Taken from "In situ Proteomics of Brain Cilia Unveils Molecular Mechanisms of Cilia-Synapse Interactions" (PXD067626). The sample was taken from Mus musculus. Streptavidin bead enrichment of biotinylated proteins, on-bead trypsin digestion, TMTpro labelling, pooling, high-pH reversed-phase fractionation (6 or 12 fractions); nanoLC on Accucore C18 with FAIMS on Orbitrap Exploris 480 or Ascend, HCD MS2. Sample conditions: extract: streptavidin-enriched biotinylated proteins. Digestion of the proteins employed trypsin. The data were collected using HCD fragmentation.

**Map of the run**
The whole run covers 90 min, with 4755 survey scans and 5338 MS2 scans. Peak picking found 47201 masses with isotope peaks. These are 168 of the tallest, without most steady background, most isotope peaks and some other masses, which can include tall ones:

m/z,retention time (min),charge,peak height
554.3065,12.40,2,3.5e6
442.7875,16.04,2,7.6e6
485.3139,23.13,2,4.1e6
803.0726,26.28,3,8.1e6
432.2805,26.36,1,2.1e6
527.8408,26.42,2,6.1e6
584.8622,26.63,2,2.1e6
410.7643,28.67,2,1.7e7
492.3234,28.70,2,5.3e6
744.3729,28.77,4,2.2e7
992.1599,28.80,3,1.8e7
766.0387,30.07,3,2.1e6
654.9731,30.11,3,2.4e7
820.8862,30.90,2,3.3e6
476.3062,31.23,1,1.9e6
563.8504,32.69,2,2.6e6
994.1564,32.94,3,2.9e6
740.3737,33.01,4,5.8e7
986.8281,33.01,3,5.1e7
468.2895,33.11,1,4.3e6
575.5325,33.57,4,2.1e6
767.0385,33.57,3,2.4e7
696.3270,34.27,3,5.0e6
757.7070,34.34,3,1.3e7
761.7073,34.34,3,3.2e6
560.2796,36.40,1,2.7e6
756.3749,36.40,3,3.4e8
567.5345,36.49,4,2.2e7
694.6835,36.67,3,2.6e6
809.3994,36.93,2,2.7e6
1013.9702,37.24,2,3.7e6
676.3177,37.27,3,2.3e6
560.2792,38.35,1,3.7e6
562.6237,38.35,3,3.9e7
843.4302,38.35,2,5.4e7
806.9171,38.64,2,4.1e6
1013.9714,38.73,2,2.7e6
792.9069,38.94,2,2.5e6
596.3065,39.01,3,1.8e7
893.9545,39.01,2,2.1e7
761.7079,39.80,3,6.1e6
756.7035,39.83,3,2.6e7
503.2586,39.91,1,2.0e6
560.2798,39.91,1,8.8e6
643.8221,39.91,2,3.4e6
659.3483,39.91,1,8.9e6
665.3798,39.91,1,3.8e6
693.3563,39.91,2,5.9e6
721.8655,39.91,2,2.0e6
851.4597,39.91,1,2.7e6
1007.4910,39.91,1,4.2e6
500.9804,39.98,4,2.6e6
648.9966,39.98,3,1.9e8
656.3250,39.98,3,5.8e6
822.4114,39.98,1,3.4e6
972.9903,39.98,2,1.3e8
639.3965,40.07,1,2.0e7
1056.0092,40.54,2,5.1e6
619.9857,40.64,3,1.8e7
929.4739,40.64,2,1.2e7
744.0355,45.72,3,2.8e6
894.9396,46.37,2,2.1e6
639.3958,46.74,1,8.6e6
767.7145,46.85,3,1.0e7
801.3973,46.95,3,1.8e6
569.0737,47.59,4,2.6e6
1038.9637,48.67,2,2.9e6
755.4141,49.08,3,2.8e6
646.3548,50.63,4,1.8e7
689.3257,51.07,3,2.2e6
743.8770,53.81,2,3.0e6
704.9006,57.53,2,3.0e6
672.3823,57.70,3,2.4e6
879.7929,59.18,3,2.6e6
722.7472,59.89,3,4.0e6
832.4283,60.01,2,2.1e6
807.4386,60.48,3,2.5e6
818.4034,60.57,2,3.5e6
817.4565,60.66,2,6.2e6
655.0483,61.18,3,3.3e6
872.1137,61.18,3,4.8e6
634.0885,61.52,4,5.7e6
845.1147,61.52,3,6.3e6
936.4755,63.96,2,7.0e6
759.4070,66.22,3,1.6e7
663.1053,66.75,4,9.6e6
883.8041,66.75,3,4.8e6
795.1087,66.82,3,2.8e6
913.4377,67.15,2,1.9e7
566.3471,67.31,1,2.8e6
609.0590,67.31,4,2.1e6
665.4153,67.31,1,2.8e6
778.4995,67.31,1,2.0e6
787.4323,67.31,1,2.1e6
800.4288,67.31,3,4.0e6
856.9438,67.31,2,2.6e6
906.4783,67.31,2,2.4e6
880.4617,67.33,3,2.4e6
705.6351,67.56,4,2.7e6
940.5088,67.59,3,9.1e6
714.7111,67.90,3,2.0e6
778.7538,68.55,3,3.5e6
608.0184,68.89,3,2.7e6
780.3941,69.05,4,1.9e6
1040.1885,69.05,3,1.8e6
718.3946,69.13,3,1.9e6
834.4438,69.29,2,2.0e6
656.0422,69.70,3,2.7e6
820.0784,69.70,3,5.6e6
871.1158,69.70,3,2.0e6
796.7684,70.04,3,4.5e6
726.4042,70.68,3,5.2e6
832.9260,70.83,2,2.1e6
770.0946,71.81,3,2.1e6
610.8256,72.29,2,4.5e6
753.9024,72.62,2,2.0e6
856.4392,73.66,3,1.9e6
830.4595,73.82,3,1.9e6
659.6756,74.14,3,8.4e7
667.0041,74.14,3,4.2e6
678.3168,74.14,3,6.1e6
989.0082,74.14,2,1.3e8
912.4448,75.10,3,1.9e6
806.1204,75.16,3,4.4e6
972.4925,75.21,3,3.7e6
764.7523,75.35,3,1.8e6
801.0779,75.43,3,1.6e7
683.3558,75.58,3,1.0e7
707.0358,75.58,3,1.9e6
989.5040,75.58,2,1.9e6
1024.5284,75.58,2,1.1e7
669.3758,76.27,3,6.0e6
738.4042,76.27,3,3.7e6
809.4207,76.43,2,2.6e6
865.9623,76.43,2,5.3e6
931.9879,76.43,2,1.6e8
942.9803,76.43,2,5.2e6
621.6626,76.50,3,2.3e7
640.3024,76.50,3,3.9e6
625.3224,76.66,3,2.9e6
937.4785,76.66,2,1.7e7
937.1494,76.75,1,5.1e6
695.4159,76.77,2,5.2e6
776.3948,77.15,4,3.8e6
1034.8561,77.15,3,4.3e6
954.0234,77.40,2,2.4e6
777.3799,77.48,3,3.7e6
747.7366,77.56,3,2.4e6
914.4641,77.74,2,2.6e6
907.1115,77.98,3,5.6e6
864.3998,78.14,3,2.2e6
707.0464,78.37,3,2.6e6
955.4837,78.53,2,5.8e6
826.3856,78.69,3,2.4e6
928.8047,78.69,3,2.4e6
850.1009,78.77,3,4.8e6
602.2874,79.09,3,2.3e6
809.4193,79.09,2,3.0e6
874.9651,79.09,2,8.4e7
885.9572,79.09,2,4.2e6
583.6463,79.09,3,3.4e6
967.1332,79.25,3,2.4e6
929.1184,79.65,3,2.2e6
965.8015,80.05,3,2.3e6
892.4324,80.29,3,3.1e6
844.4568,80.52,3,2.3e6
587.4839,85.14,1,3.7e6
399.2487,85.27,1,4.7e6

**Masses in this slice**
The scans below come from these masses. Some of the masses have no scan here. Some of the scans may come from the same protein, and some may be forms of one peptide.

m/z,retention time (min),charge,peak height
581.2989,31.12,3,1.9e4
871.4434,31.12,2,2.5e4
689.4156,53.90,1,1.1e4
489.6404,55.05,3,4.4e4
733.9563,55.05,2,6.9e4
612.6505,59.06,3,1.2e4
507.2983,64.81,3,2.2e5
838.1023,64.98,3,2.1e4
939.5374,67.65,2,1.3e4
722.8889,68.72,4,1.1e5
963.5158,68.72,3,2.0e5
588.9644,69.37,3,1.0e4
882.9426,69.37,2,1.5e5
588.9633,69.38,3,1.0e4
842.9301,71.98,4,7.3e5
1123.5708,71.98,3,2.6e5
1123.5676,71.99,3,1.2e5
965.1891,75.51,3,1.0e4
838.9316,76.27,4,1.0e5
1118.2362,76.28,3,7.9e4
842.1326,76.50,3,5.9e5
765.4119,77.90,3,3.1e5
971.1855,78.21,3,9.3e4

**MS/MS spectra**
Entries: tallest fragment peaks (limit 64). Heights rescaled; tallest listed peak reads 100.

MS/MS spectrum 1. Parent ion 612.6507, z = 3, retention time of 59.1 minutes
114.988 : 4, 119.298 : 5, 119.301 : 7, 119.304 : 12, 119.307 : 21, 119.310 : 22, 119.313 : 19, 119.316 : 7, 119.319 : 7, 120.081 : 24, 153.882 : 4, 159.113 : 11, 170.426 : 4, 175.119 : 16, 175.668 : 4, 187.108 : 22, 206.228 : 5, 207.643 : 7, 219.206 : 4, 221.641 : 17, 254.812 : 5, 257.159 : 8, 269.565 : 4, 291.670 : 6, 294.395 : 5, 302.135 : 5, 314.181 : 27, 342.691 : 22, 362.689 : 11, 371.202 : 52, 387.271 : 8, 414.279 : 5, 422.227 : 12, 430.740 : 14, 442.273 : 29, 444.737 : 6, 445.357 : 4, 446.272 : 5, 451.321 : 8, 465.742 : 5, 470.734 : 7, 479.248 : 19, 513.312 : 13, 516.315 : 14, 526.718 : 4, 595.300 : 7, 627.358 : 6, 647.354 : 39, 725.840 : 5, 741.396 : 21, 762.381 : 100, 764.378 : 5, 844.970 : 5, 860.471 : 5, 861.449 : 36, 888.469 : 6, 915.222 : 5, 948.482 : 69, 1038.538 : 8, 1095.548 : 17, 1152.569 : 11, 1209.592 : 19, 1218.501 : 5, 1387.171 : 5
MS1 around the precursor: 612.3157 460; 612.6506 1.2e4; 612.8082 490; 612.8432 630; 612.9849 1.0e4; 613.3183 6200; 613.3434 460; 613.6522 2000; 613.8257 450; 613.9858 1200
Peptide call: [+304.2071]-HANGGFSVDMEVLR, near certain, 99%
Protein: Synapsin-1 (Syn1, O88935)
Peak identities:
114.988 : 4 "?", 119.298 : 5 "?", 119.301 : 7 "?", 119.304 : 12 "?", 119.307 : 21 "?", 119.310 : 22 "?", 119.313 : 19 "?", 119.316 : 7 "?", 119.319 : 7 "?", 120.081 : 24 "F immonium", 153.882 : 4 "?", 159.113 : 11 "int(SV-28)", 170.426 : 4 "?", 175.119 : 16 "y1", 175.668 : 4 "?", 187.108 : 22 "int(SV)", 206.228 : 5 "?", 207.643 : 7 "?", 219.206 : 4 "?", 221.641 : 17 "b1^2", 254.812 : 5 "?", 257.159 : 8 "b2^2", 269.565 : 4 "?", 291.670 : 6 "?", 294.395 : 5 "?", 302.135 : 5 "int(SVD)", 314.181 : 27 "b3^2", 342.691 : 22 "b4^2", 362.689 : 11 "b5-17^2", 371.202 : 52 "b5^2", 387.271 : 8 "y3", 414.279 : 5 "a1", 422.227 : 12 "y7-18^2", 430.740 : 14 "?", 442.273 : 29 "b1", 444.737 : 6 "b6^2", 445.357 : 4 "?", 446.272 : 5 "?", 451.321 : 8 "?", 465.742 : 5 "y8-18^2", 470.734 : 7 "?", 479.248 : 19 "b7-18^2", 513.312 : 13 "b2", 516.315 : 14 "y4", 526.718 : 4 "?", 595.300 : 7 "b9^2", 627.358 : 6 "b3", 647.354 : 39 "y5", 725.840 : 5 "?", 741.396 : 21 "b5", 762.381 : 100 "y6", 764.378 : 5 "?", 844.970 : 5 "?", 860.471 : 5 "a6", 861.449 : 36 "y7", 888.469 : 6 "b6", 915.222 : 5 "?", 948.482 : 69 "y8", 1038.538 : 8 "?", 1095.548 : 17 "y9", 1152.569 : 11 "y10", 1209.592 : 19 "y11", 1218.501 : 5 "?", 1387.171 : 5 "?"

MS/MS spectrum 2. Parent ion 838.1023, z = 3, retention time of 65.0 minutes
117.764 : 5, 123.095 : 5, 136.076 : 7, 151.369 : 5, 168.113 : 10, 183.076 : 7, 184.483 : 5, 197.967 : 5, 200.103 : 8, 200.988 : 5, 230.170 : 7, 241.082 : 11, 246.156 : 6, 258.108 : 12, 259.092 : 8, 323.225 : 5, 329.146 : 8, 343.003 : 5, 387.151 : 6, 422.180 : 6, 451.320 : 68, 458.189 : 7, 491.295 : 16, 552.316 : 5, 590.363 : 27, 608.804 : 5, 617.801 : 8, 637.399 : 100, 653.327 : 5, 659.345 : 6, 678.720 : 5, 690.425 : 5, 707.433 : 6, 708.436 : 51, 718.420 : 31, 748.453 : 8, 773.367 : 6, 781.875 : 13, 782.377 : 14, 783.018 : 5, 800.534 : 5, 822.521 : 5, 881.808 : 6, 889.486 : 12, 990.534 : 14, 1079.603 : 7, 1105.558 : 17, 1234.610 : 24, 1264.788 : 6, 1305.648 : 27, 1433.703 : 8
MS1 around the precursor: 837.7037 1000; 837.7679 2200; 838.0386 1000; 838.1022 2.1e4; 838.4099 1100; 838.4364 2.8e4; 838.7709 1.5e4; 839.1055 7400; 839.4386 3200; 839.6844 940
Peptide call: [+304.2071]-WVQGNTDEAQEELAWK[+304.2071], near certain, 99%
Protein: A-kinase anchor protein 10, mitochondrial (Akap10, O88845)
Peak identities:
117.764 : 5 "?", 123.095 : 5 "?", 136.076 : 7 "?", 151.369 : 5 "?", 168.113 : 10 "?", 183.076 : 7 "?", 184.483 : 5 "?", 197.967 : 5 "?", 200.103 : 8 "int(AQ)", 200.988 : 5 "?", 230.170 : 7 "?", 241.082 : 11 "int(EE-18)", 246.156 : 6 "?", 258.108 : 12 "int(QE)", 259.092 : 8 "int(EE)", 323.225 : 5 "?", 329.146 : 8 "int(EAQ)", 343.003 : 5 "?", 387.151 : 6 "int(QEE)", 422.180 : 6 "?", 451.320 : 68 "y1", 458.189 : 7 "int(EAQE)", 491.295 : 16 "b1", 552.316 : 5 "?", 590.363 : 27 "b2", 608.804 : 5 "?", 617.801 : 8 "?", 637.399 : 100 "y2", 653.327 : 5 "?", 659.345 : 6 "?", 678.720 : 5 "?", 690.425 : 5 "a3", 707.433 : 6 "?", 708.436 : 51 "y3", 718.420 : 31 "b3", 748.453 : 8 "?", 773.367 : 6 "?", 781.875 : 13 "?", 782.377 : 14 "?", 783.018 : 5 "?", 800.534 : 5 "?", 822.521 : 5 "?", 881.808 : 6 "?", 889.486 : 12 "b5", 990.534 : 14 "b6", 1079.603 : 7 "y6", 1105.558 : 17 "b7", 1234.610 : 24 "b8", 1264.788 : 6 "?", 1305.648 : 27 "b9", 1433.703 : 8 "b10"

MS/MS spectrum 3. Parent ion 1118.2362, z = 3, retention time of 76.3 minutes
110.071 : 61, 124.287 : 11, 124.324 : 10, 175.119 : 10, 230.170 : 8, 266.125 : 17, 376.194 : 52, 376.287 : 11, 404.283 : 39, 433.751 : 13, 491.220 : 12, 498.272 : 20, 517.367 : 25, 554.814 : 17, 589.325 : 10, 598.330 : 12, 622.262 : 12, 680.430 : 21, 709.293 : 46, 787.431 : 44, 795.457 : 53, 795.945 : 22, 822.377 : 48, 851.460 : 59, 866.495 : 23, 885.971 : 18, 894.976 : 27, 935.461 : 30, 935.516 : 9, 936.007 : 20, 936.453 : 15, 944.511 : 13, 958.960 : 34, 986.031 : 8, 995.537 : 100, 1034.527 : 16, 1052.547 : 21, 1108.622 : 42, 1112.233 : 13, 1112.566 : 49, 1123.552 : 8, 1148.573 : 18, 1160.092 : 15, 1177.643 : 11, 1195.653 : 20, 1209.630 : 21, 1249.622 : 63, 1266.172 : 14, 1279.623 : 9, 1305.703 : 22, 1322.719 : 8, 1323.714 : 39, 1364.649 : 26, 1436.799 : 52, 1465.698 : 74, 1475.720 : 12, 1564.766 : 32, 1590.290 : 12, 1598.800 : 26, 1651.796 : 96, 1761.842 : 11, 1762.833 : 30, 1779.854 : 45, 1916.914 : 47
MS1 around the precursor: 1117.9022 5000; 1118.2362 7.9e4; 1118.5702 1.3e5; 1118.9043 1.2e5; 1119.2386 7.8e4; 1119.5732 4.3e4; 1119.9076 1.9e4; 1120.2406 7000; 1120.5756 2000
Peptide call: [+304.2071]-VLYDAEISQIHQSVTDTNVILSMDNSR, near certain, 99%
Protein: Keratin, type II cytoskeletal 2 epidermal (KRT2, P35908, Homo sapiens) (or a close relative), a common contaminant
Peak identities:
110.071 : 61 "H immonium", 124.287 : 11 "?", 124.324 : 10 "?", 175.119 : 10 "y1", 230.170 : 8 "?", 266.125 : 17 "int(HQ)", 376.194 : 52 "y3", 376.287 : 11 "a1", 404.283 : 39 "b1", 433.751 : 13 "?", 491.220 : 12 "y4", 498.272 : 20 "?", 517.367 : 25 "b2", 554.814 : 17 "?", 589.325 : 10 "?", 598.330 : 12 "?", 622.262 : 12 "y5", 680.430 : 21 "b3", 709.293 : 46 "y6", 787.431 : 44 "b11^2", 795.457 : 53 "b4", 795.945 : 22 "?", 822.377 : 48 "y7", 851.460 : 59 "b12^2", 866.495 : 23 "b5", 885.971 : 18 "b13-18^2", 894.976 : 27 "b13^2", 935.461 : 30 "y8", 935.516 : 9 "?", 936.007 : 20 "?", 936.453 : 15 "?", 944.511 : 13 "b14^2", 958.960 : 34 "y17^2", 986.031 : 8 "b15-18^2", 995.537 : 100 "b6", 1034.527 : 16 "y9", 1052.547 : 21 "b16^2", 1108.622 : 42 "b7", 1112.233 : 13 "prec-18^3", 1112.566 : 49 "prec-17^3", 1123.552 : 8 "?", 1148.573 : 18 "y10", 1160.092 : 15 "b18^2", 1177.643 : 11 "b8-18", 1195.653 : 20 "b8", 1209.630 : 21 "b19^2", 1249.622 : 63 "y11", 1266.172 : 14 "b20^2", 1279.623 : 9 "y23^2", 1305.703 : 22 "b9-18", 1322.719 : 8 "b21^2", 1323.714 : 39 "b9", 1364.649 : 26 "y12", 1436.799 : 52 "b10", 1465.698 : 74 "y13", 1475.720 : 12 "?", 1564.766 : 32 "y14", 1590.290 : 12 "?", 1598.800 : 26 "?", 1651.796 : 96 "y15", 1761.842 : 11 "y16-18", 1762.833 : 30 "y16-17", 1779.854 : 45 "y16", 1916.914 : 47 "y17"

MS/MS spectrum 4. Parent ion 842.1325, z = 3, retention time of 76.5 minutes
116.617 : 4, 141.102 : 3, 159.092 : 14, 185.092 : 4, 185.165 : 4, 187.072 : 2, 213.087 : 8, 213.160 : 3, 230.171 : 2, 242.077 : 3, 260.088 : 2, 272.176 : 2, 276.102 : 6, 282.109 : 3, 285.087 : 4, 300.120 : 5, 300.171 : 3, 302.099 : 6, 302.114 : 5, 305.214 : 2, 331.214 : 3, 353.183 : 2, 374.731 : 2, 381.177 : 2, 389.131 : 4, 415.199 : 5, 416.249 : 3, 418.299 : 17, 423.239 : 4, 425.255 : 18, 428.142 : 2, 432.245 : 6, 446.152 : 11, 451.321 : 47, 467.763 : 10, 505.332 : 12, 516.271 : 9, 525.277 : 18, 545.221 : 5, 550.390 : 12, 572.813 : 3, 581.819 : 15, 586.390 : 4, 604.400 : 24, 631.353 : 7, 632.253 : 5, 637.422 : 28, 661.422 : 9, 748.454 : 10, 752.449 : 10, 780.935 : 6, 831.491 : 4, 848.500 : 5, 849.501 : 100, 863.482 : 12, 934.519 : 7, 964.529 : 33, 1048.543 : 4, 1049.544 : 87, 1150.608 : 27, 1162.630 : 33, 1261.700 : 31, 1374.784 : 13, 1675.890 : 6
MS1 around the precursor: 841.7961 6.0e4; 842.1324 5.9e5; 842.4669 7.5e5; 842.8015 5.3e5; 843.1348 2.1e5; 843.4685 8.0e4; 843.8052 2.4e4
Peptide call: [+304.2071]-ISVGSDADLVIWDPDSVK[+304.2071], near certain, 99%
Protein: Dihydropyrimidinase-related protein 2 (Dpysl2, O08553)
Peak identities:
116.617 : 4 "?", 141.102 : 3 "?", 159.092 : 14 "W immonium", 185.092 : 4 "int(DP-28)", 185.165 : 4 "int(LV-28)", 187.072 : 2 "int(DA)", 213.087 : 8 "int(DP)", 213.160 : 3 "int(LV)", 230.171 : 2 "?", 242.077 : 3 "int(GSD-18)", 260.088 : 2 "int(GSD)", 272.176 : 2 "int(IW-28)", 276.102 : 6 "?", 282.109 : 3 "int(PDS-18)", 285.087 : 4 "?", 300.120 : 5 "int(PDS)", 300.171 : 3 "int(IW)", 302.099 : 6 "int(DAD)", 302.114 : 5 "int(WD)", 305.214 : 2 "cleaved tag", 331.214 : 3 "?", 353.183 : 2 "?", 374.731 : 2 "?", 381.177 : 2 "?", 389.131 : 4 "int(SDAD)", 415.199 : 5 "int(IWD)", 416.249 : 3 "y5-18^2", 418.299 : 17 "b1", 423.239 : 4 "?", 425.255 : 18 "y5^2", 428.142 : 2 "?", 432.245 : 6 "?", 446.152 : 11 "?", 451.321 : 47 "y1", 467.763 : 10 "?", 505.332 : 12 "b2", 516.271 : 9 "?", 525.277 : 18 "?", 545.221 : 5 "?", 550.390 : 12 "y2", 572.813 : 3 "?", 581.819 : 15 "?", 586.390 : 4 "b3-18", 604.400 : 24 "b3", 631.353 : 7 "?", 632.253 : 5 "?", 637.422 : 28 "y3", 661.422 : 9 "b4", 748.454 : 10 "b5", 752.449 : 10 "y4", 780.935 : 6 "?", 831.491 : 4 "y5-18", 848.500 : 5 "?", 849.501 : 100 "y5", 863.482 : 12 "b6", 934.519 : 7 "b7", 964.529 : 33 "y6", 1048.543 : 4 "?", 1049.544 : 87 "b8", 1150.608 : 27 "y7", 1162.630 : 33 "b9", 1261.700 : 31 "b10", 1374.784 : 13 "b11", 1675.890 : 6 "b13"

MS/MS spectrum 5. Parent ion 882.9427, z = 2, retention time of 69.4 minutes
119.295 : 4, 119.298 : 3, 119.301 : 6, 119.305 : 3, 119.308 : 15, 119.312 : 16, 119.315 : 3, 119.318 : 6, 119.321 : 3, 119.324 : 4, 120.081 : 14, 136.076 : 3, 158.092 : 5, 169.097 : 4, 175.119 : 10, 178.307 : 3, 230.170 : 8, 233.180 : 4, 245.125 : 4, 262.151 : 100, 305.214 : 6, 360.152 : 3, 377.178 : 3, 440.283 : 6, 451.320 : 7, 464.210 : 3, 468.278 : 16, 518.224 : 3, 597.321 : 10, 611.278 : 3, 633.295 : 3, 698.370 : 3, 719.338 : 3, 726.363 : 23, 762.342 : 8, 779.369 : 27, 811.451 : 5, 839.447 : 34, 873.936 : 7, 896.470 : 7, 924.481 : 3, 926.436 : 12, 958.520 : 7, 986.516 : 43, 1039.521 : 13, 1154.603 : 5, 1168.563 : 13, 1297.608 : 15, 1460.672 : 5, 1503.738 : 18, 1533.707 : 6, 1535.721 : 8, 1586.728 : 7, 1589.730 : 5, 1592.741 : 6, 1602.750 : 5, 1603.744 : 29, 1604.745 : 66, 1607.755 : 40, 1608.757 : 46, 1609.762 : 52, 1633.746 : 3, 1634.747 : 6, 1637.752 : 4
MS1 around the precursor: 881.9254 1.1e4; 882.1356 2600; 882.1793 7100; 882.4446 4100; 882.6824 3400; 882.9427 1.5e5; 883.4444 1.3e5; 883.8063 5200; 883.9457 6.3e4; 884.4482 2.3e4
Peptide call: [+304.2071]-YEELFPAFSDSR, near certain, 99%
Protein: Alpha-soluble NSF attachment protein (Napa, Q9DB05)
Peak identities:
119.295 : 4 "?", 119.298 : 3 "?", 119.301 : 6 "?", 119.305 : 3 "?", 119.308 : 15 "?", 119.312 : 16 "?", 119.315 : 3 "?", 119.318 : 6 "?", 119.321 : 3 "?", 119.324 : 4 "?", 120.081 : 14 "F immonium", 136.076 : 3 "Y immonium", 158.092 : 5 "y1-17", 169.097 : 4 "int(PA)", 175.119 : 10 "y1", 178.307 : 3 "?", 230.170 : 8 "?", 233.180 : 4 "?", 245.125 : 4 "y2-17", 262.151 : 100 "y2", 305.214 : 6 "cleaved tag", 360.152 : 3 "y3-17", 377.178 : 3 "y3", 440.283 : 6 "a1", 451.320 : 7 "?", 464.210 : 3 "y4", 468.278 : 16 "b1", 518.224 : 3 "int(PAFSD)", 597.321 : 10 "b2", 611.278 : 3 "y5", 633.295 : 3 "?", 698.370 : 3 "a3", 719.338 : 3 "?", 726.363 : 23 "b3", 762.342 : 8 "y7-17", 779.369 : 27 "y7", 811.451 : 5 "a4", 839.447 : 34 "b4", 873.936 : 7 "prec-18^2", 896.470 : 7 "?", 924.481 : 3 "?", 926.436 : 12 "y8", 958.520 : 7 "a5", 986.516 : 43 "b5", 1039.521 : 13 "y9", 1154.603 : 5 "b7", 1168.563 : 13 "y10", 1297.608 : 15 "y11", 1460.672 : 5 "?", 1503.738 : 18 "b10", 1533.707 : 6 "?", 1535.721 : 8 "?", 1586.728 : 7 "?", 1589.730 : 5 "?", 1592.741 : 6 "?", 1602.750 : 5 "?", 1603.744 : 29 "?", 1604.745 : 66 "?", 1607.755 : 40 "?", 1608.757 : 46 "?", 1609.762 : 52 "?", 1633.746 : 3 "?", 1634.747 : 6 "?", 1637.752 : 4 "?"

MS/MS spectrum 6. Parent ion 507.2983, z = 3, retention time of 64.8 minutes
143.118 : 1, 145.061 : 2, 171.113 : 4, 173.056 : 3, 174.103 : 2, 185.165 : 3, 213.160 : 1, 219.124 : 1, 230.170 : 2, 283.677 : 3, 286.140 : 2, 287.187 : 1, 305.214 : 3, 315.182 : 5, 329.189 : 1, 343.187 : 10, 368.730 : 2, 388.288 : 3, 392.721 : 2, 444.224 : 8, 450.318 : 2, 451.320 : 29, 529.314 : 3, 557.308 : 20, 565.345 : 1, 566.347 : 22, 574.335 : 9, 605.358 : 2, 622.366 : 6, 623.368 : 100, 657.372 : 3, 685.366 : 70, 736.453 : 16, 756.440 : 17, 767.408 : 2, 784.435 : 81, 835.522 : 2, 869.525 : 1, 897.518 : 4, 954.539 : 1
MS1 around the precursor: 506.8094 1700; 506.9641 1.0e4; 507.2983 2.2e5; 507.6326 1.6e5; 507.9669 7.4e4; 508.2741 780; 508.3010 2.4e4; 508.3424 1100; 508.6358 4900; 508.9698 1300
Peptide call: [+304.2071]-NVEHLGDK[+304.2071], toss-up, 50%
Peak identities:
143.118 : 1 "int(LG-28)", 145.061 : 2 "int(GD-28)", 171.113 : 4 "int(LG)", 173.056 : 3 "int(GD)", 174.103 : 2 "?", 185.165 : 3 "?", 213.160 : 1 "?", 219.124 : 1 "?", 230.170 : 2 "?", 283.677 : 3 "y2^2", 286.140 : 2 "int(LGD)", 287.187 : 1 "?", 305.214 : 3 "cleaved tag", 315.182 : 5 "?", 329.189 : 1 "?", 343.187 : 10 "?", 368.730 : 2 "y4^2", 388.288 : 3 "?", 392.721 : 2 "b4^2", 444.224 : 8 "?", 450.318 : 2 "?", 451.320 : 29 "y1", 529.314 : 3 "?", 557.308 : 20 "?", 565.345 : 1 "?", 566.347 : 22 "y2", 574.335 : 9 "?", 605.358 : 2 "y3-18", 622.366 : 6 "?", 623.368 : 100 "y3", 657.372 : 3 "?", 685.366 : 70 "?", 736.453 : 16 "y4", 756.440 : 17 "?", 767.408 : 2 "b4-17", 784.435 : 81 "b4", 835.522 : 2 "?", 869.525 : 1 "?", 897.518 : 4 "b5", 954.539 : 1 "b6"

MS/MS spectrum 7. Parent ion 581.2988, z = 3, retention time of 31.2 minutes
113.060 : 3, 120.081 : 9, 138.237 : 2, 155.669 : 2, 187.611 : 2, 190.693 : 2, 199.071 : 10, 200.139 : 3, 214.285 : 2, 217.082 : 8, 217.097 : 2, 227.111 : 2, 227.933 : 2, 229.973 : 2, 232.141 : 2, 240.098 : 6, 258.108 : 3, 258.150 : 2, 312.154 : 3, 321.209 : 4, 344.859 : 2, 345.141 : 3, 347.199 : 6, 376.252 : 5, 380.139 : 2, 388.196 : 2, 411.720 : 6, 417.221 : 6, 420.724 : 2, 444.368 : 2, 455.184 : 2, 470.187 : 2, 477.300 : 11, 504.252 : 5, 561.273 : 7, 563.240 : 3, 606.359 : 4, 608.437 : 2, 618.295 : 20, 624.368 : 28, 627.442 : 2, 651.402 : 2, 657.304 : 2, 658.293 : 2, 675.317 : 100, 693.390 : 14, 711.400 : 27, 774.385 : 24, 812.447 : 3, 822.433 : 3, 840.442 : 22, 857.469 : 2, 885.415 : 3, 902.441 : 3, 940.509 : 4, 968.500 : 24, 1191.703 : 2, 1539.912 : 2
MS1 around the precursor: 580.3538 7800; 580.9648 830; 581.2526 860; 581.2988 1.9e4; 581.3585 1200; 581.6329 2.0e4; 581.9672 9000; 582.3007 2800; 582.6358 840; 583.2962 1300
Peptide call: [+304.2071]-ATFSEQVGGGSGGAGR, near certain, 99%
Protein: Synapsin-1 (Syn1, O88935)
Peak identities:
113.060 : 3 "?", 120.081 : 9 "F immonium", 138.237 : 2 "?", 155.669 : 2 "?", 187.611 : 2 "?", 190.693 : 2 "?", 199.071 : 10 "int(SE-18)", 200.139 : 3 "?", 214.285 : 2 "?", 217.082 : 8 "int(SE)", 217.097 : 2 "?", 227.111 : 2 "?", 227.933 : 2 "?", 229.973 : 2 "?", 232.141 : 2 "y2", 240.098 : 6 "int(EQ-18)", 258.108 : 3 "int(EQ)", 258.150 : 2 "?", 312.154 : 3 "?", 321.209 : 4 "?", 344.859 : 2 "?", 345.141 : 3 "int(SEQ)", 347.199 : 6 "?", 376.252 : 5 "b1", 380.139 : 2 "?", 388.196 : 2 "?", 411.720 : 6 "?", 417.221 : 6 "y5", 420.724 : 2 "?", 444.368 : 2 "?", 455.184 : 2 "?", 470.187 : 2 "?", 477.300 : 11 "b2", 504.252 : 5 "y6", 561.273 : 7 "y7", 563.240 : 3 "?", 606.359 : 4 "b3-18", 608.437 : 2 "?", 618.295 : 20 "y8", 624.368 : 28 "b3", 627.442 : 2 "?", 651.402 : 2 "?", 657.304 : 2 "y9-18", 658.293 : 2 "y9-17", 675.317 : 100 "y9", 693.390 : 14 "b4-18", 711.400 : 27 "b4", 774.385 : 24 "y10", 812.447 : 3 "a5", 822.433 : 3 "b5-18", 840.442 : 22 "b5", 857.469 : 2 "?", 885.415 : 3 "y11-17", 902.441 : 3 "y11", 940.509 : 4 "a6", 968.500 : 24 "b6", 1191.703 : 2 "?", 1539.912 : 2 "?"

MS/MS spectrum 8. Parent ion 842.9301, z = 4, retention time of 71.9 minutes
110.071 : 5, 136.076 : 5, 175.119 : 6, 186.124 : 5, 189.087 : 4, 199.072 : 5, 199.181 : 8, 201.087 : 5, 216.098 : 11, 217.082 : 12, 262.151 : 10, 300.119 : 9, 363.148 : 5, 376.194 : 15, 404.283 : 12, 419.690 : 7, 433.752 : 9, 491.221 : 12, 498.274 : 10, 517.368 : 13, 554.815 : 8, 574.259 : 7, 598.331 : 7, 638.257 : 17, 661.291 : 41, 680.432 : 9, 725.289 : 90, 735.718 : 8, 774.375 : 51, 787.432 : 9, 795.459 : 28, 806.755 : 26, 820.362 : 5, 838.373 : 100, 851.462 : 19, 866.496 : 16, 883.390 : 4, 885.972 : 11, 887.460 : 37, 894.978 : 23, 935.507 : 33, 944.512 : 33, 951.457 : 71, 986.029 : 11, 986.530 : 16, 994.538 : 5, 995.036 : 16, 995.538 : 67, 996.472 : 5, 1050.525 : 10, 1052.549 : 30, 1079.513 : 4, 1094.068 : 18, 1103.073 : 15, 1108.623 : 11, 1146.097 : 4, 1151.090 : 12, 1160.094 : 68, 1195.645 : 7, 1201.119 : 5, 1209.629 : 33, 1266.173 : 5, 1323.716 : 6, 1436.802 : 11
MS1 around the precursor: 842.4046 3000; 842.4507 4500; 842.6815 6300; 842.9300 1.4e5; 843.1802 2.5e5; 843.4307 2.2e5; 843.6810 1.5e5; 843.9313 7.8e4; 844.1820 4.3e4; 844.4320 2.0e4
Relative to scan 3, this peptide measures about 16.00 Da heavier. Shared peaks include scan 3's b14^2, b16^2, b18^2, b19^2, b20^2, y1, y3 and y4. Moved by the same mass: scan 3's y5 to 638.257, y6 to 725.289, y7 to 838.373, y8 to 951.457, y9 to 1050.525.
Peptide call: [+304.2071]-VLYDAEISQIHQSVTDTNVILSM[+15.9949]DNSR, near certain, 99%
Protein: Keratin, type II cytoskeletal 2 epidermal (KRT2, P35908, Homo sapiens) (or a close relative), a common contaminant
Peak identities:
110.071 : 5 "H immonium", 136.076 : 5 "Y immonium", 175.119 : 6 "y1", 186.124 : 5 "?", 189.087 : 4 "int(TD-28)", 199.072 : 5 "int(TD-18)", 199.181 : 8 "?", 201.087 : 5 "int(AE)", 216.098 : 11 "int(SQ)", 217.082 : 12 "int(TD)", 262.151 : 10 "y2", 300.119 : 9 "?", 363.148 : 5 "y6^2", 376.194 : 15 "y3", 404.283 : 12 "b1", 419.690 : 7 "y7^2", 433.752 : 9 "?", 491.221 : 12 "y4", 498.274 : 10 "?", 517.368 : 13 "b2", 554.815 : 8 "?", 574.259 : 7 "y5-64", 598.331 : 7 "?", 638.257 : 17 "y5", 661.291 : 41 "y6-64", 680.432 : 9 "b3", 725.289 : 90 "y6", 735.718 : 8 "?", 774.375 : 51 "y7-64", 787.432 : 9 "b11^2", 795.459 : 28 "b4", 806.755 : 26 "?", 820.362 : 5 "y7-18", 838.373 : 100 "y7", 851.462 : 19 "b12^2", 866.496 : 16 "b5", 883.390 : 4 "?", 885.972 : 11 "b13-18^2", 887.460 : 37 "y8-64", 894.978 : 23 "b13^2", 935.507 : 33 "b14-18^2", 944.512 : 33 "b14^2", 951.457 : 71 "y8", 986.029 : 11 "b15-18^2", 986.530 : 16 "b15-17^2", 994.538 : 5 "?", 995.036 : 16 "b15^2", 995.538 : 67 "b6", 996.472 : 5 "?", 1050.525 : 10 "y9", 1052.549 : 30 "b16^2", 1079.513 : 4 "?", 1094.068 : 18 "b17-18^2", 1103.073 : 15 "b17^2", 1108.623 : 11 "b7", 1146.097 : 4 "?", 1151.090 : 12 "b18-18^2", 1160.094 : 68 "b18^2", 1195.645 : 7 "b8", 1201.119 : 5 "b19-17^2", 1209.629 : 33 "b19^2", 1266.173 : 5 "b20^2", 1323.716 : 6 "b9", 1436.802 : 11 "b10"

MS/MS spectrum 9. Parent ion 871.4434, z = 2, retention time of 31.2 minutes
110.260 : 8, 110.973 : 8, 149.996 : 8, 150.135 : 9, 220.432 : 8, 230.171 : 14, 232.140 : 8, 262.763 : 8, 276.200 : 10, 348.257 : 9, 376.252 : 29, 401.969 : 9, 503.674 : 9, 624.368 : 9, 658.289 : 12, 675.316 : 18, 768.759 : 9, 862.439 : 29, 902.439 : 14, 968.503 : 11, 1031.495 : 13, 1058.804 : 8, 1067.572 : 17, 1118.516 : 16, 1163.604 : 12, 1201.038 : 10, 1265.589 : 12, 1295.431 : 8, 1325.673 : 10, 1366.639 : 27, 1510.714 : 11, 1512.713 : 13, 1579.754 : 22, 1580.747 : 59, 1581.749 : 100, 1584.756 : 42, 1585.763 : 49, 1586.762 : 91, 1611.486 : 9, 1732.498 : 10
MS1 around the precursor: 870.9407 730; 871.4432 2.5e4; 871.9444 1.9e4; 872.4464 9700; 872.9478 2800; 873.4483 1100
The same neutral mass as scan 7, in a different charge state and at about the same time. Shared peaks include scan 7's b1, b3, b6, y2, y9 and y11.
Peptide call: [+304.2071]-ATFSEQVGGGSGGAGR, near certain, 99%
Protein: Synapsin-1 (Syn1, O88935)
Peak identities:
110.260 : 8 "?", 110.973 : 8 "?", 149.996 : 8 "?", 150.135 : 9 "?", 220.432 : 8 "?", 230.171 : 14 "?", 232.140 : 8 "y2", 262.763 : 8 "?", 276.200 : 10 "?", 348.257 : 9 "a1", 376.252 : 29 "b1", 401.969 : 9 "?", 503.674 : 9 "?", 624.368 : 9 "b3", 658.289 : 12 "y9-17", 675.316 : 18 "y9", 768.759 : 9 "?", 862.439 : 29 "prec-18^2", 902.439 : 14 "y11", 968.503 : 11 "b6", 1031.495 : 13 "y12", 1058.804 : 8 "?", 1067.572 : 17 "b7", 1118.516 : 16 "y13", 1163.604 : 12 "b9-18", 1201.038 : 10 "?", 1265.589 : 12 "y14", 1295.431 : 8 "?", 1325.673 : 10 "b11", 1366.639 : 27 "y15", 1510.714 : 11 "?", 1512.713 : 13 "?", 1579.754 : 22 "?", 1580.747 : 59 "?", 1581.749 : 100 "?", 1584.756 : 42 "?", 1585.763 : 49 "?", 1586.762 : 91 "?", 1611.486 : 9 "?", 1732.498 : 10 "?"

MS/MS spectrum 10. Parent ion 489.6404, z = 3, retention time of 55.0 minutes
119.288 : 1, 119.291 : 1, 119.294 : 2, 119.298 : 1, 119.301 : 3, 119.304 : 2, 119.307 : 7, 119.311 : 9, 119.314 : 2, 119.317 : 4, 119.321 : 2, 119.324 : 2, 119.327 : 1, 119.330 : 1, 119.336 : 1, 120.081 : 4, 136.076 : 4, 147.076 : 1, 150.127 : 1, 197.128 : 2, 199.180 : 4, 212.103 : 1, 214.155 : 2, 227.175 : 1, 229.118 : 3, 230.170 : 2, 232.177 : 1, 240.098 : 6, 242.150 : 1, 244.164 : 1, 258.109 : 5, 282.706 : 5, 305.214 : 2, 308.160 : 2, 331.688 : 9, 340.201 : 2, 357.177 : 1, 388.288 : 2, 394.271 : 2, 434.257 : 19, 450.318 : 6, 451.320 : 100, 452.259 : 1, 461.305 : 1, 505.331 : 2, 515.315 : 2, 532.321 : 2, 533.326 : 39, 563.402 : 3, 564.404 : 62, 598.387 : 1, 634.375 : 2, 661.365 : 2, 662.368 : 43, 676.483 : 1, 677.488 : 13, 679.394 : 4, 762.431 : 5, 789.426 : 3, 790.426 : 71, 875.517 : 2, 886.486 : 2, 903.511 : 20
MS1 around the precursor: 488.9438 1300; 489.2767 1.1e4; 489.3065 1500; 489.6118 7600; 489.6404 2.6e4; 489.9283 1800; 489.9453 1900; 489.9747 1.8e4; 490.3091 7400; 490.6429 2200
Peptide call: [+304.2071]-EVEQLIK[+304.2071], near certain, 98%
Protein: Proteasome subunit alpha type-4 (Psma4, Q9R1P0)
Peak identities:
119.288 : 1 "?", 119.291 : 1 "?", 119.294 : 2 "?", 119.298 : 1 "?", 119.301 : 3 "?", 119.304 : 2 "?", 119.307 : 7 "?", 119.311 : 9 "?", 119.314 : 2 "?", 119.317 : 4 "?", 119.321 : 2 "?", 119.324 : 2 "?", 119.327 : 1 "?", 119.330 : 1 "?", 119.336 : 1 "?", 120.081 : 4 "?", 136.076 : 4 "?", 147.076 : 1 "?", 150.127 : 1 "?", 197.128 : 2 "?", 199.180 : 4 "int(LI-28)", 212.103 : 1 "?", 214.155 : 2 "int(QL-28)", 227.175 : 1 "int(LI)", 229.118 : 3 "int(VE)", 230.170 : 2 "?", 232.177 : 1 "?", 240.098 : 6 "int(EQ-18)", 242.150 : 1 "int(QL)", 244.164 : 1 "?", 258.109 : 5 "int(EQ)", 282.706 : 5 "y2^2", 305.214 : 2 "cleaved tag", 308.160 : 2 "?", 331.688 : 9 "?", 340.201 : 2 "?", 357.177 : 1 "int(VEQ)", 388.288 : 2 "?", 394.271 : 2 "?", 434.257 : 19 "b1", 450.318 : 6 "?", 451.320 : 100 "y1", 452.259 : 1 "?", 461.305 : 1 "?", 505.331 : 2 "a2", 515.315 : 2 "b2-18", 532.321 : 2 "?", 533.326 : 39 "b2", 563.402 : 3 "?", 564.404 : 62 "y2", 598.387 : 1 "?", 634.375 : 2 "a3", 661.365 : 2 "?", 662.368 : 43 "b3", 676.483 : 1 "?", 677.488 : 13 "y3", 679.394 : 4 "?", 762.431 : 5 "a4", 789.426 : 3 "?", 790.426 : 71 "b4", 875.517 : 2 "a5", 886.486 : 2 "b5-17", 903.511 : 20 "b5"

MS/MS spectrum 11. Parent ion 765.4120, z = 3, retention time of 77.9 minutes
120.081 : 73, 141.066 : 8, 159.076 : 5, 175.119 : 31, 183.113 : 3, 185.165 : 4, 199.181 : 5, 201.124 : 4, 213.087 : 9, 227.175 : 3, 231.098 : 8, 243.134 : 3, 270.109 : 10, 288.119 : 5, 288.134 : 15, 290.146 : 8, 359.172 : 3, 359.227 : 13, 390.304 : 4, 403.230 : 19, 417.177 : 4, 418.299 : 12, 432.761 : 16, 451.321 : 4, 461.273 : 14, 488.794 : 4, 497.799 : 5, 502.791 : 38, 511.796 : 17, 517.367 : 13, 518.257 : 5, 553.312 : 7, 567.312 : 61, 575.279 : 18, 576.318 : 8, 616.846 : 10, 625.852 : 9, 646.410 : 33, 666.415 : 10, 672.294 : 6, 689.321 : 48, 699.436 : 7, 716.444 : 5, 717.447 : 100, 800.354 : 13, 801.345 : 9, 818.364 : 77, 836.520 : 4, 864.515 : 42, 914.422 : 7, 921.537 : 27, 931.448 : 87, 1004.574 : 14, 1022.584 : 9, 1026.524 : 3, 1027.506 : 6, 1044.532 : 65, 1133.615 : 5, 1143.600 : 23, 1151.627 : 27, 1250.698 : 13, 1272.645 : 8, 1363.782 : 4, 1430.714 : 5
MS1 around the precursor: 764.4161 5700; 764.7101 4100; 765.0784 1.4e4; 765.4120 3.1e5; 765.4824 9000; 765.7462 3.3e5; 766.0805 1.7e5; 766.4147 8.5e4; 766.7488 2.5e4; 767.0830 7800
Peptide call: [+304.2071]-IVEAFGTEVLLENGDIDR, near certain, 99%
Protein: Dephospho-CoA kinase domain-containing protein (Dcakd, Q8BHC4)
Peak identities:
120.081 : 73 "F immonium", 141.066 : 8 "int(GT-18)", 159.076 : 5 "int(GT)", 175.119 : 31 "y1", 183.113 : 3 "?", 185.165 : 4 "?", 199.181 : 5 "int(LL-28)", 201.124 : 4 "?", 213.087 : 9 "int(TE-18)", 227.175 : 3 "int(LL)", 231.098 : 8 "int(TE)", 243.134 : 3 "int(LE)", 270.109 : 10 "int(GTE-18)", 288.119 : 5 "int(GTE)", 288.134 : 15 "?", 290.146 : 8 "y2", 359.172 : 3 "?", 359.227 : 13 "?", 390.304 : 4 "a1", 403.230 : 19 "y3", 417.177 : 4 "?", 418.299 : 12 "b1", 432.761 : 16 "?", 451.321 : 4 "?", 461.273 : 14 "?", 488.794 : 4 "?", 497.799 : 5 "?", 502.791 : 38 "?", 511.796 : 17 "?", 517.367 : 13 "b2", 518.257 : 5 "y4", 553.312 : 7 "?", 567.312 : 61 "?", 575.279 : 18 "y5", 576.318 : 8 "?", 616.846 : 10 "?", 625.852 : 9 "?", 646.410 : 33 "b3", 666.415 : 10 "?", 672.294 : 6 "y6-17", 689.321 : 48 "y6", 699.436 : 7 "b4-18", 716.444 : 5 "?", 717.447 : 100 "b4", 800.354 : 13 "y7-18", 801.345 : 9 "y7-17", 818.364 : 77 "y7", 836.520 : 4 "a5", 864.515 : 42 "b5", 914.422 : 7 "y8-17", 921.537 : 27 "b6", 931.448 : 87 "y8", 1004.574 : 14 "b7-18", 1022.584 : 9 "b7", 1026.524 : 3 "y9-18", 1027.506 : 6 "y9-17", 1044.532 : 65 "y9", 1133.615 : 5 "b8-18", 1143.600 : 23 "y10", 1151.627 : 27 "b8", 1250.698 : 13 "b9", 1272.645 : 8 "y11", 1363.782 : 4 "b10", 1430.714 : 5 "y13"

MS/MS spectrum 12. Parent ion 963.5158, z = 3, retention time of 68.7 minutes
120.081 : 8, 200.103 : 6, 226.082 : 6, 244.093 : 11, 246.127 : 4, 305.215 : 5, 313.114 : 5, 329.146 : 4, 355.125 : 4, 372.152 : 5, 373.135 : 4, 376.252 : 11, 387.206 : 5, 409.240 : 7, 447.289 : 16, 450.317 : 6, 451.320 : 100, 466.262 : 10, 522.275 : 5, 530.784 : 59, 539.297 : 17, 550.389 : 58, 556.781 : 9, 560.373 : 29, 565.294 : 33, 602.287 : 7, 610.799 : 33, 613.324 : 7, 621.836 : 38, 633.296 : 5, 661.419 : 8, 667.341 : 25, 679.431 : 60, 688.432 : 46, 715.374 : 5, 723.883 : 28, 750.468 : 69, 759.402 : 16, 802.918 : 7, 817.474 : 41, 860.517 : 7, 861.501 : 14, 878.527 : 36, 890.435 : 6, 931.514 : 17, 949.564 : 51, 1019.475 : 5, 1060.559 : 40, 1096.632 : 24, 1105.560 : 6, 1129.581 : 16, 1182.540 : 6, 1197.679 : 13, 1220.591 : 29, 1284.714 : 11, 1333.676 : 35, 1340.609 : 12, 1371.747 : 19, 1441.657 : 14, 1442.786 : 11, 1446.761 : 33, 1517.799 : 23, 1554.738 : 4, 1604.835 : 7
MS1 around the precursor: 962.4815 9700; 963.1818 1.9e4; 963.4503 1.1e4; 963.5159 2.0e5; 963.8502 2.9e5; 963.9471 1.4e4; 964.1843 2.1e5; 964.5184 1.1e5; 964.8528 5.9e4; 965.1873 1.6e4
Peptide call: [+304.2071]-AALQENEC[+57.0215]LLASSTFAQAEVK[+304.2071], near certain, 99%
Protein: Leucine-rich PPR motif-containing protein, mitochondrial (Lrpprc, Q6PB66)
Peak identities:
120.081 : 8 "F immonium", 200.103 : 6 "int(AQ)", 226.082 : 6 "int(EN-18)", 244.093 : 11 "int(EN)", 246.127 : 4 "?", 305.215 : 5 "cleaved tag", 313.114 : 5 "?", 329.146 : 4 "int(QAE)", 355.125 : 4 "int(ENE-18)", 372.152 : 5 "int(QEN)", 373.135 : 4 "int(ENE)", 376.252 : 11 "b1", 387.206 : 5 "int(C[+57.0215]LL)", 409.240 : 7 "?", 447.289 : 16 "b2", 450.317 : 6 "?", 451.320 : 100 "y1", 466.262 : 10 "?", 522.275 : 5 "?", 530.784 : 59 "?", 539.297 : 17 "?", 550.389 : 58 "y2", 556.781 : 9 "?", 560.373 : 29 "b3", 565.294 : 33 "?", 602.287 : 7 "?", 610.799 : 33 "?", 613.324 : 7 "?", 621.836 : 38 "?", 633.296 : 5 "?", 661.419 : 8 "y3-18", 667.341 : 25 "?", 679.431 : 60 "y3", 688.432 : 46 "b4", 715.374 : 5 "?", 723.883 : 28 "?", 750.468 : 69 "y4", 759.402 : 16 "?", 802.918 : 7 "?", 817.474 : 41 "b5", 860.517 : 7 "y5-18", 861.501 : 14 "y5-17", 878.527 : 36 "y5", 890.435 : 6 "?", 931.514 : 17 "b6", 949.564 : 51 "y6", 1019.475 : 5 "?", 1060.559 : 40 "b7", 1096.632 : 24 "y7", 1105.560 : 6 "?", 1129.581 : 16 "?", 1182.540 : 6 "?", 1197.679 : 13 "y8", 1220.591 : 29 "b8", 1284.714 : 11 "y9", 1333.676 : 35 "b9", 1340.609 : 12 "?", 1371.747 : 19 "y10", 1441.657 : 14 "?", 1442.786 : 11 "y11", 1446.761 : 33 "b10", 1517.799 : 23 "b11", 1554.738 : 4 "?", 1604.835 : 7 "b12"

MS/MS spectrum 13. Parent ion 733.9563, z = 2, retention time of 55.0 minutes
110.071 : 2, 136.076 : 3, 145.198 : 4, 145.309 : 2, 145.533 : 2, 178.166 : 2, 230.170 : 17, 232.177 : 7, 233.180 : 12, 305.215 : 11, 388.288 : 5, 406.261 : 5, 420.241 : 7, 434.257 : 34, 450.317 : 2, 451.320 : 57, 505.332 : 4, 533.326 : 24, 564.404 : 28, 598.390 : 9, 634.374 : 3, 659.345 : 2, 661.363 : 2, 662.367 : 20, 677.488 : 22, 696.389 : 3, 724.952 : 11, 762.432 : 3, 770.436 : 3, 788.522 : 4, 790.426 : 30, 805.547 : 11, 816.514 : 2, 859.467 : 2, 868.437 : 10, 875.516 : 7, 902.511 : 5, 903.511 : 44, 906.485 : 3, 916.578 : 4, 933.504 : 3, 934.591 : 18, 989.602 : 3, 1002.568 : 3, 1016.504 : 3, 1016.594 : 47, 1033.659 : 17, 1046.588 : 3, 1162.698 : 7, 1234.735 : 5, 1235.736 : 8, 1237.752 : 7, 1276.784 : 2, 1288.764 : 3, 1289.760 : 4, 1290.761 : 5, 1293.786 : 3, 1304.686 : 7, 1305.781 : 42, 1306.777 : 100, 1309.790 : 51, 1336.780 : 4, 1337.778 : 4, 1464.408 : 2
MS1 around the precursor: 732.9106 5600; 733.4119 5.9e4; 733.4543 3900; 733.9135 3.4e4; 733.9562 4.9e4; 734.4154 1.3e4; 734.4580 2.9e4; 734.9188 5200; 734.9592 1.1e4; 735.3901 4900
The same neutral mass as scan 10, at another charge and at about the same time. Recurring here: that scan's b1, b2, b3, b4, b5, y1, y2 and y3.
Peptide call: [+304.2071]-EVEQLIK[+304.2071], near certain, 99%
Protein: Proteasome subunit alpha type-4 (Psma4, Q9R1P0)
Peak identities:
110.071 : 2 "?", 136.076 : 3 "?", 145.198 : 4 "?", 145.309 : 2 "?", 145.533 : 2 "?", 178.166 : 2 "?", 230.170 : 17 "?", 232.177 : 7 "?", 233.180 : 12 "?", 305.215 : 11 "cleaved tag", 388.288 : 5 "?", 406.261 : 5 "a1", 420.241 : 7 "?", 434.257 : 34 "b1", 450.317 : 2 "?", 451.320 : 57 "y1", 505.332 : 4 "a2", 533.326 : 24 "b2", 564.404 : 28 "y2", 598.390 : 9 "?", 634.374 : 3 "a3", 659.345 : 2 "?", 661.363 : 2 "?", 662.367 : 20 "b3", 677.488 : 22 "y3", 696.389 : 3 "?", 724.952 : 11 "prec-18^2", 762.432 : 3 "a4", 770.436 : 3 "?", 788.522 : 4 "y4-17", 790.426 : 30 "b4", 805.547 : 11 "y4", 816.514 : 2 "?", 859.467 : 2 "?", 868.437 : 10 "?", 875.516 : 7 "a5", 902.511 : 5 "?", 903.511 : 44 "b5", 906.485 : 3 "?", 916.578 : 4 "y5-18", 933.504 : 3 "?", 934.591 : 18 "y5", 989.602 : 3 "?", 1002.568 : 3 "?", 1016.504 : 3 "?", 1016.594 : 47 "b6", 1033.659 : 17 "y6", 1046.588 : 3 "?", 1162.698 : 7 "?", 1234.735 : 5 "?", 1235.736 : 8 "?", 1237.752 : 7 "?", 1276.784 : 2 "?", 1288.764 : 3 "?", 1289.760 : 4 "?", 1290.761 : 5 "?", 1293.786 : 3 "?", 1304.686 : 7 "?", 1305.781 : 42 "?", 1306.777 : 100 "?", 1309.790 : 51 "?", 1336.780 : 4 "?", 1337.778 : 4 "?", 1464.408 : 2 "?"
Apparently also in the isolation window: [+304.2071]-DLYGDFK[+304.2071], 2+, precursor 733.41. Ions: 598.390 = y2; 696.389 = b3; 770.436 = y4; 868.437 = b5; 933.504 = y5; 1046.588 = y6

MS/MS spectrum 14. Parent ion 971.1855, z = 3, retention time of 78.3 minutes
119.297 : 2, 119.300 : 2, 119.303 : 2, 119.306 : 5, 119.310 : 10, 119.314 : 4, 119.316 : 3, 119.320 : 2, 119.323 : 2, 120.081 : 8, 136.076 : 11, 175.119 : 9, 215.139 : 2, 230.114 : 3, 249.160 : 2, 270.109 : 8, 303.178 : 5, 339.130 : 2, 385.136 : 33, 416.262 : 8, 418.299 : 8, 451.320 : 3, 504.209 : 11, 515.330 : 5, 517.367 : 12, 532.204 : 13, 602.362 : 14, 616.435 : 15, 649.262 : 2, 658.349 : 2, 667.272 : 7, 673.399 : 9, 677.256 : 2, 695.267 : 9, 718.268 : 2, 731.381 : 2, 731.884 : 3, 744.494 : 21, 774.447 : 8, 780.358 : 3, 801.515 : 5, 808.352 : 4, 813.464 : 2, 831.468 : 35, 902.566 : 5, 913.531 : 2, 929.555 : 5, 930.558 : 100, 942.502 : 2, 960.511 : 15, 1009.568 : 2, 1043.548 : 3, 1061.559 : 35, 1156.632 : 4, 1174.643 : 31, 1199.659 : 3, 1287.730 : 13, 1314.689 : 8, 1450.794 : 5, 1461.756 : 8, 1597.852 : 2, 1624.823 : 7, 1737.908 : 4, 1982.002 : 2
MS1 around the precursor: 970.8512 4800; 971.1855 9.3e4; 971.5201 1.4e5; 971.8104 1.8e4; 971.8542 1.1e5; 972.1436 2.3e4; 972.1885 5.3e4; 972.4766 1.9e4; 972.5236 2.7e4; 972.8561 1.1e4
Peptide call: [+304.2071]-IVVQGEPGDDFYIITEGTASVLQR, near certain, 99%
Protein: cAMP-dependent protein kinase type I-beta regulatory subunit (Prkar1b, P12849)
Peak identities:
119.297 : 2 "?", 119.300 : 2 "?", 119.303 : 2 "?", 119.306 : 5 "?", 119.310 : 10 "?", 119.314 : 4 "?", 119.316 : 3 "?", 119.320 : 2 "?", 119.323 : 2 "?", 120.081 : 8 "F immonium", 136.076 : 11 "Y immonium", 175.119 : 9 "y1", 215.139 : 2 "int(IT)", 230.114 : 3 "int(GTA)", 249.160 : 2 "?", 270.109 : 8 "int(PGD)", 303.178 : 5 "y2", 339.130 : 2 "?", 385.136 : 33 "int(PGDD)", 416.262 : 8 "y3", 418.299 : 8 "b1", 451.320 : 3 "?", 504.209 : 11 "?", 515.330 : 5 "y4", 517.367 : 12 "b2", 532.204 : 13 "int(PGDDF)", 602.362 : 14 "y5", 616.435 : 15 "b3", 649.262 : 2 "?", 658.349 : 2 "?", 667.272 : 7 "?", 673.399 : 9 "y6", 677.256 : 2 "?", 695.267 : 9 "int(PGDDFY)", 718.268 : 2 "?", 731.381 : 2 "?", 731.884 : 3 "?", 744.494 : 21 "b4", 774.447 : 8 "y7", 780.358 : 3 "?", 801.515 : 5 "b5", 808.352 : 4 "?", 813.464 : 2 "y8-18", 831.468 : 35 "y8", 902.566 : 5 "a6", 913.531 : 2 "b6-17", 929.555 : 5 "?", 930.558 : 100 "b6", 942.502 : 2 "y9-18", 960.511 : 15 "y9", 1009.568 : 2 "?", 1043.548 : 3 "y10-18", 1061.559 : 35 "y10", 1156.632 : 4 "y11-18", 1174.643 : 31 "y11", 1199.659 : 3 "b9", 1287.730 : 13 "y12", 1314.689 : 8 "b10", 1450.794 : 5 "y13", 1461.756 : 8 "b11", 1597.852 : 2 "y14", 1624.823 : 7 "b12", 1737.908 : 4 "b13", 1982.002 : 2 "y18"

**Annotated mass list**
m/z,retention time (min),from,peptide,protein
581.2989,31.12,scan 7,[+304.2071]-ATFSEQVGGGSGGAGR,Syn1
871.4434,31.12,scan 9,[+304.2071]-ATFSEQVGGGSGGAGR,Syn1
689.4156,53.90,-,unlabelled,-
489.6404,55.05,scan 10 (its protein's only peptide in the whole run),[+304.2071]-EVEQLIK[+304.2071],Psma4 (rests on one peptide)
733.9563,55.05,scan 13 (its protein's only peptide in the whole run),[+304.2071]-EVEQLIK[+304.2071],Psma4 (rests on one peptide)
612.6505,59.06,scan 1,[+304.2071]-HANGGFSVDMEVLR,Syn1
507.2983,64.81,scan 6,[+304.2071]-NVEHLGDK[+304.2071] (only a guess),-
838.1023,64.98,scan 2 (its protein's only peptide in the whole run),[+304.2071]-WVQGNTDEAQEELAWK[+304.2071],Akap10 (rests on one peptide)
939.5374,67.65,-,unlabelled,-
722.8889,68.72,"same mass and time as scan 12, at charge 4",[+304.2071]-AALQENEC[+57.0215]LLASSTFAQAEVK[+304.2071],Lrpprc
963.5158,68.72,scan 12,[+304.2071]-AALQENEC[+57.0215]LLASSTFAQAEVK[+304.2071],Lrpprc
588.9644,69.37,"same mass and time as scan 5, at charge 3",[+304.2071]-YEELFPAFSDSR,Napa
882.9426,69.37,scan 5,[+304.2071]-YEELFPAFSDSR,Napa
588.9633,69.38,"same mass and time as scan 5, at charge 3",[+304.2071]-YEELFPAFSDSR,Napa
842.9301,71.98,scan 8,[+304.2071]-VLYDAEISQIHQSVTDTNVILSM[+15.9949]DNSR,"KRT2 of Homo sapiens (or a close relative), a contaminant"
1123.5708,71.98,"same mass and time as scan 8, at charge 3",[+304.2071]-VLYDAEISQIHQSVTDTNVILSM[+15.9949]DNSR,"KRT2 of Homo sapiens (or a close relative), a contaminant"
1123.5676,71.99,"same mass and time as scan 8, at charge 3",[+304.2071]-VLYDAEISQIHQSVTDTNVILSM[+15.9949]DNSR,"KRT2 of Homo sapiens (or a close relative), a contaminant"
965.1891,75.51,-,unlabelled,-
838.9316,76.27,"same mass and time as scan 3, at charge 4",[+304.2071]-VLYDAEISQIHQSVTDTNVILSMDNSR,"KRT2 of Homo sapiens (or a close relative), a contaminant"
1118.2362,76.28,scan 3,[+304.2071]-VLYDAEISQIHQSVTDTNVILSMDNSR,"KRT2 of Homo sapiens (or a close relative), a contaminant"
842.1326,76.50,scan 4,[+304.2071]-ISVGSDADLVIWDPDSVK[+304.2071],Dpysl2
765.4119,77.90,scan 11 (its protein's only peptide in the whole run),[+304.2071]-IVEAFGTEVLLENGDIDR,Dcakd (rests on one peptide)
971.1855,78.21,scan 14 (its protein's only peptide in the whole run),[+304.2071]-IVVQGEPGDDFYIITEGTASVLQR,Prkar1b (rests on one peptide)

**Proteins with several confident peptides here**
- Scans 1, 7 and 9: 2 peptides of Synapsin-1 (Syn1, O88935). These scans cover residues 93-108 and 156-169 of its 706 residues.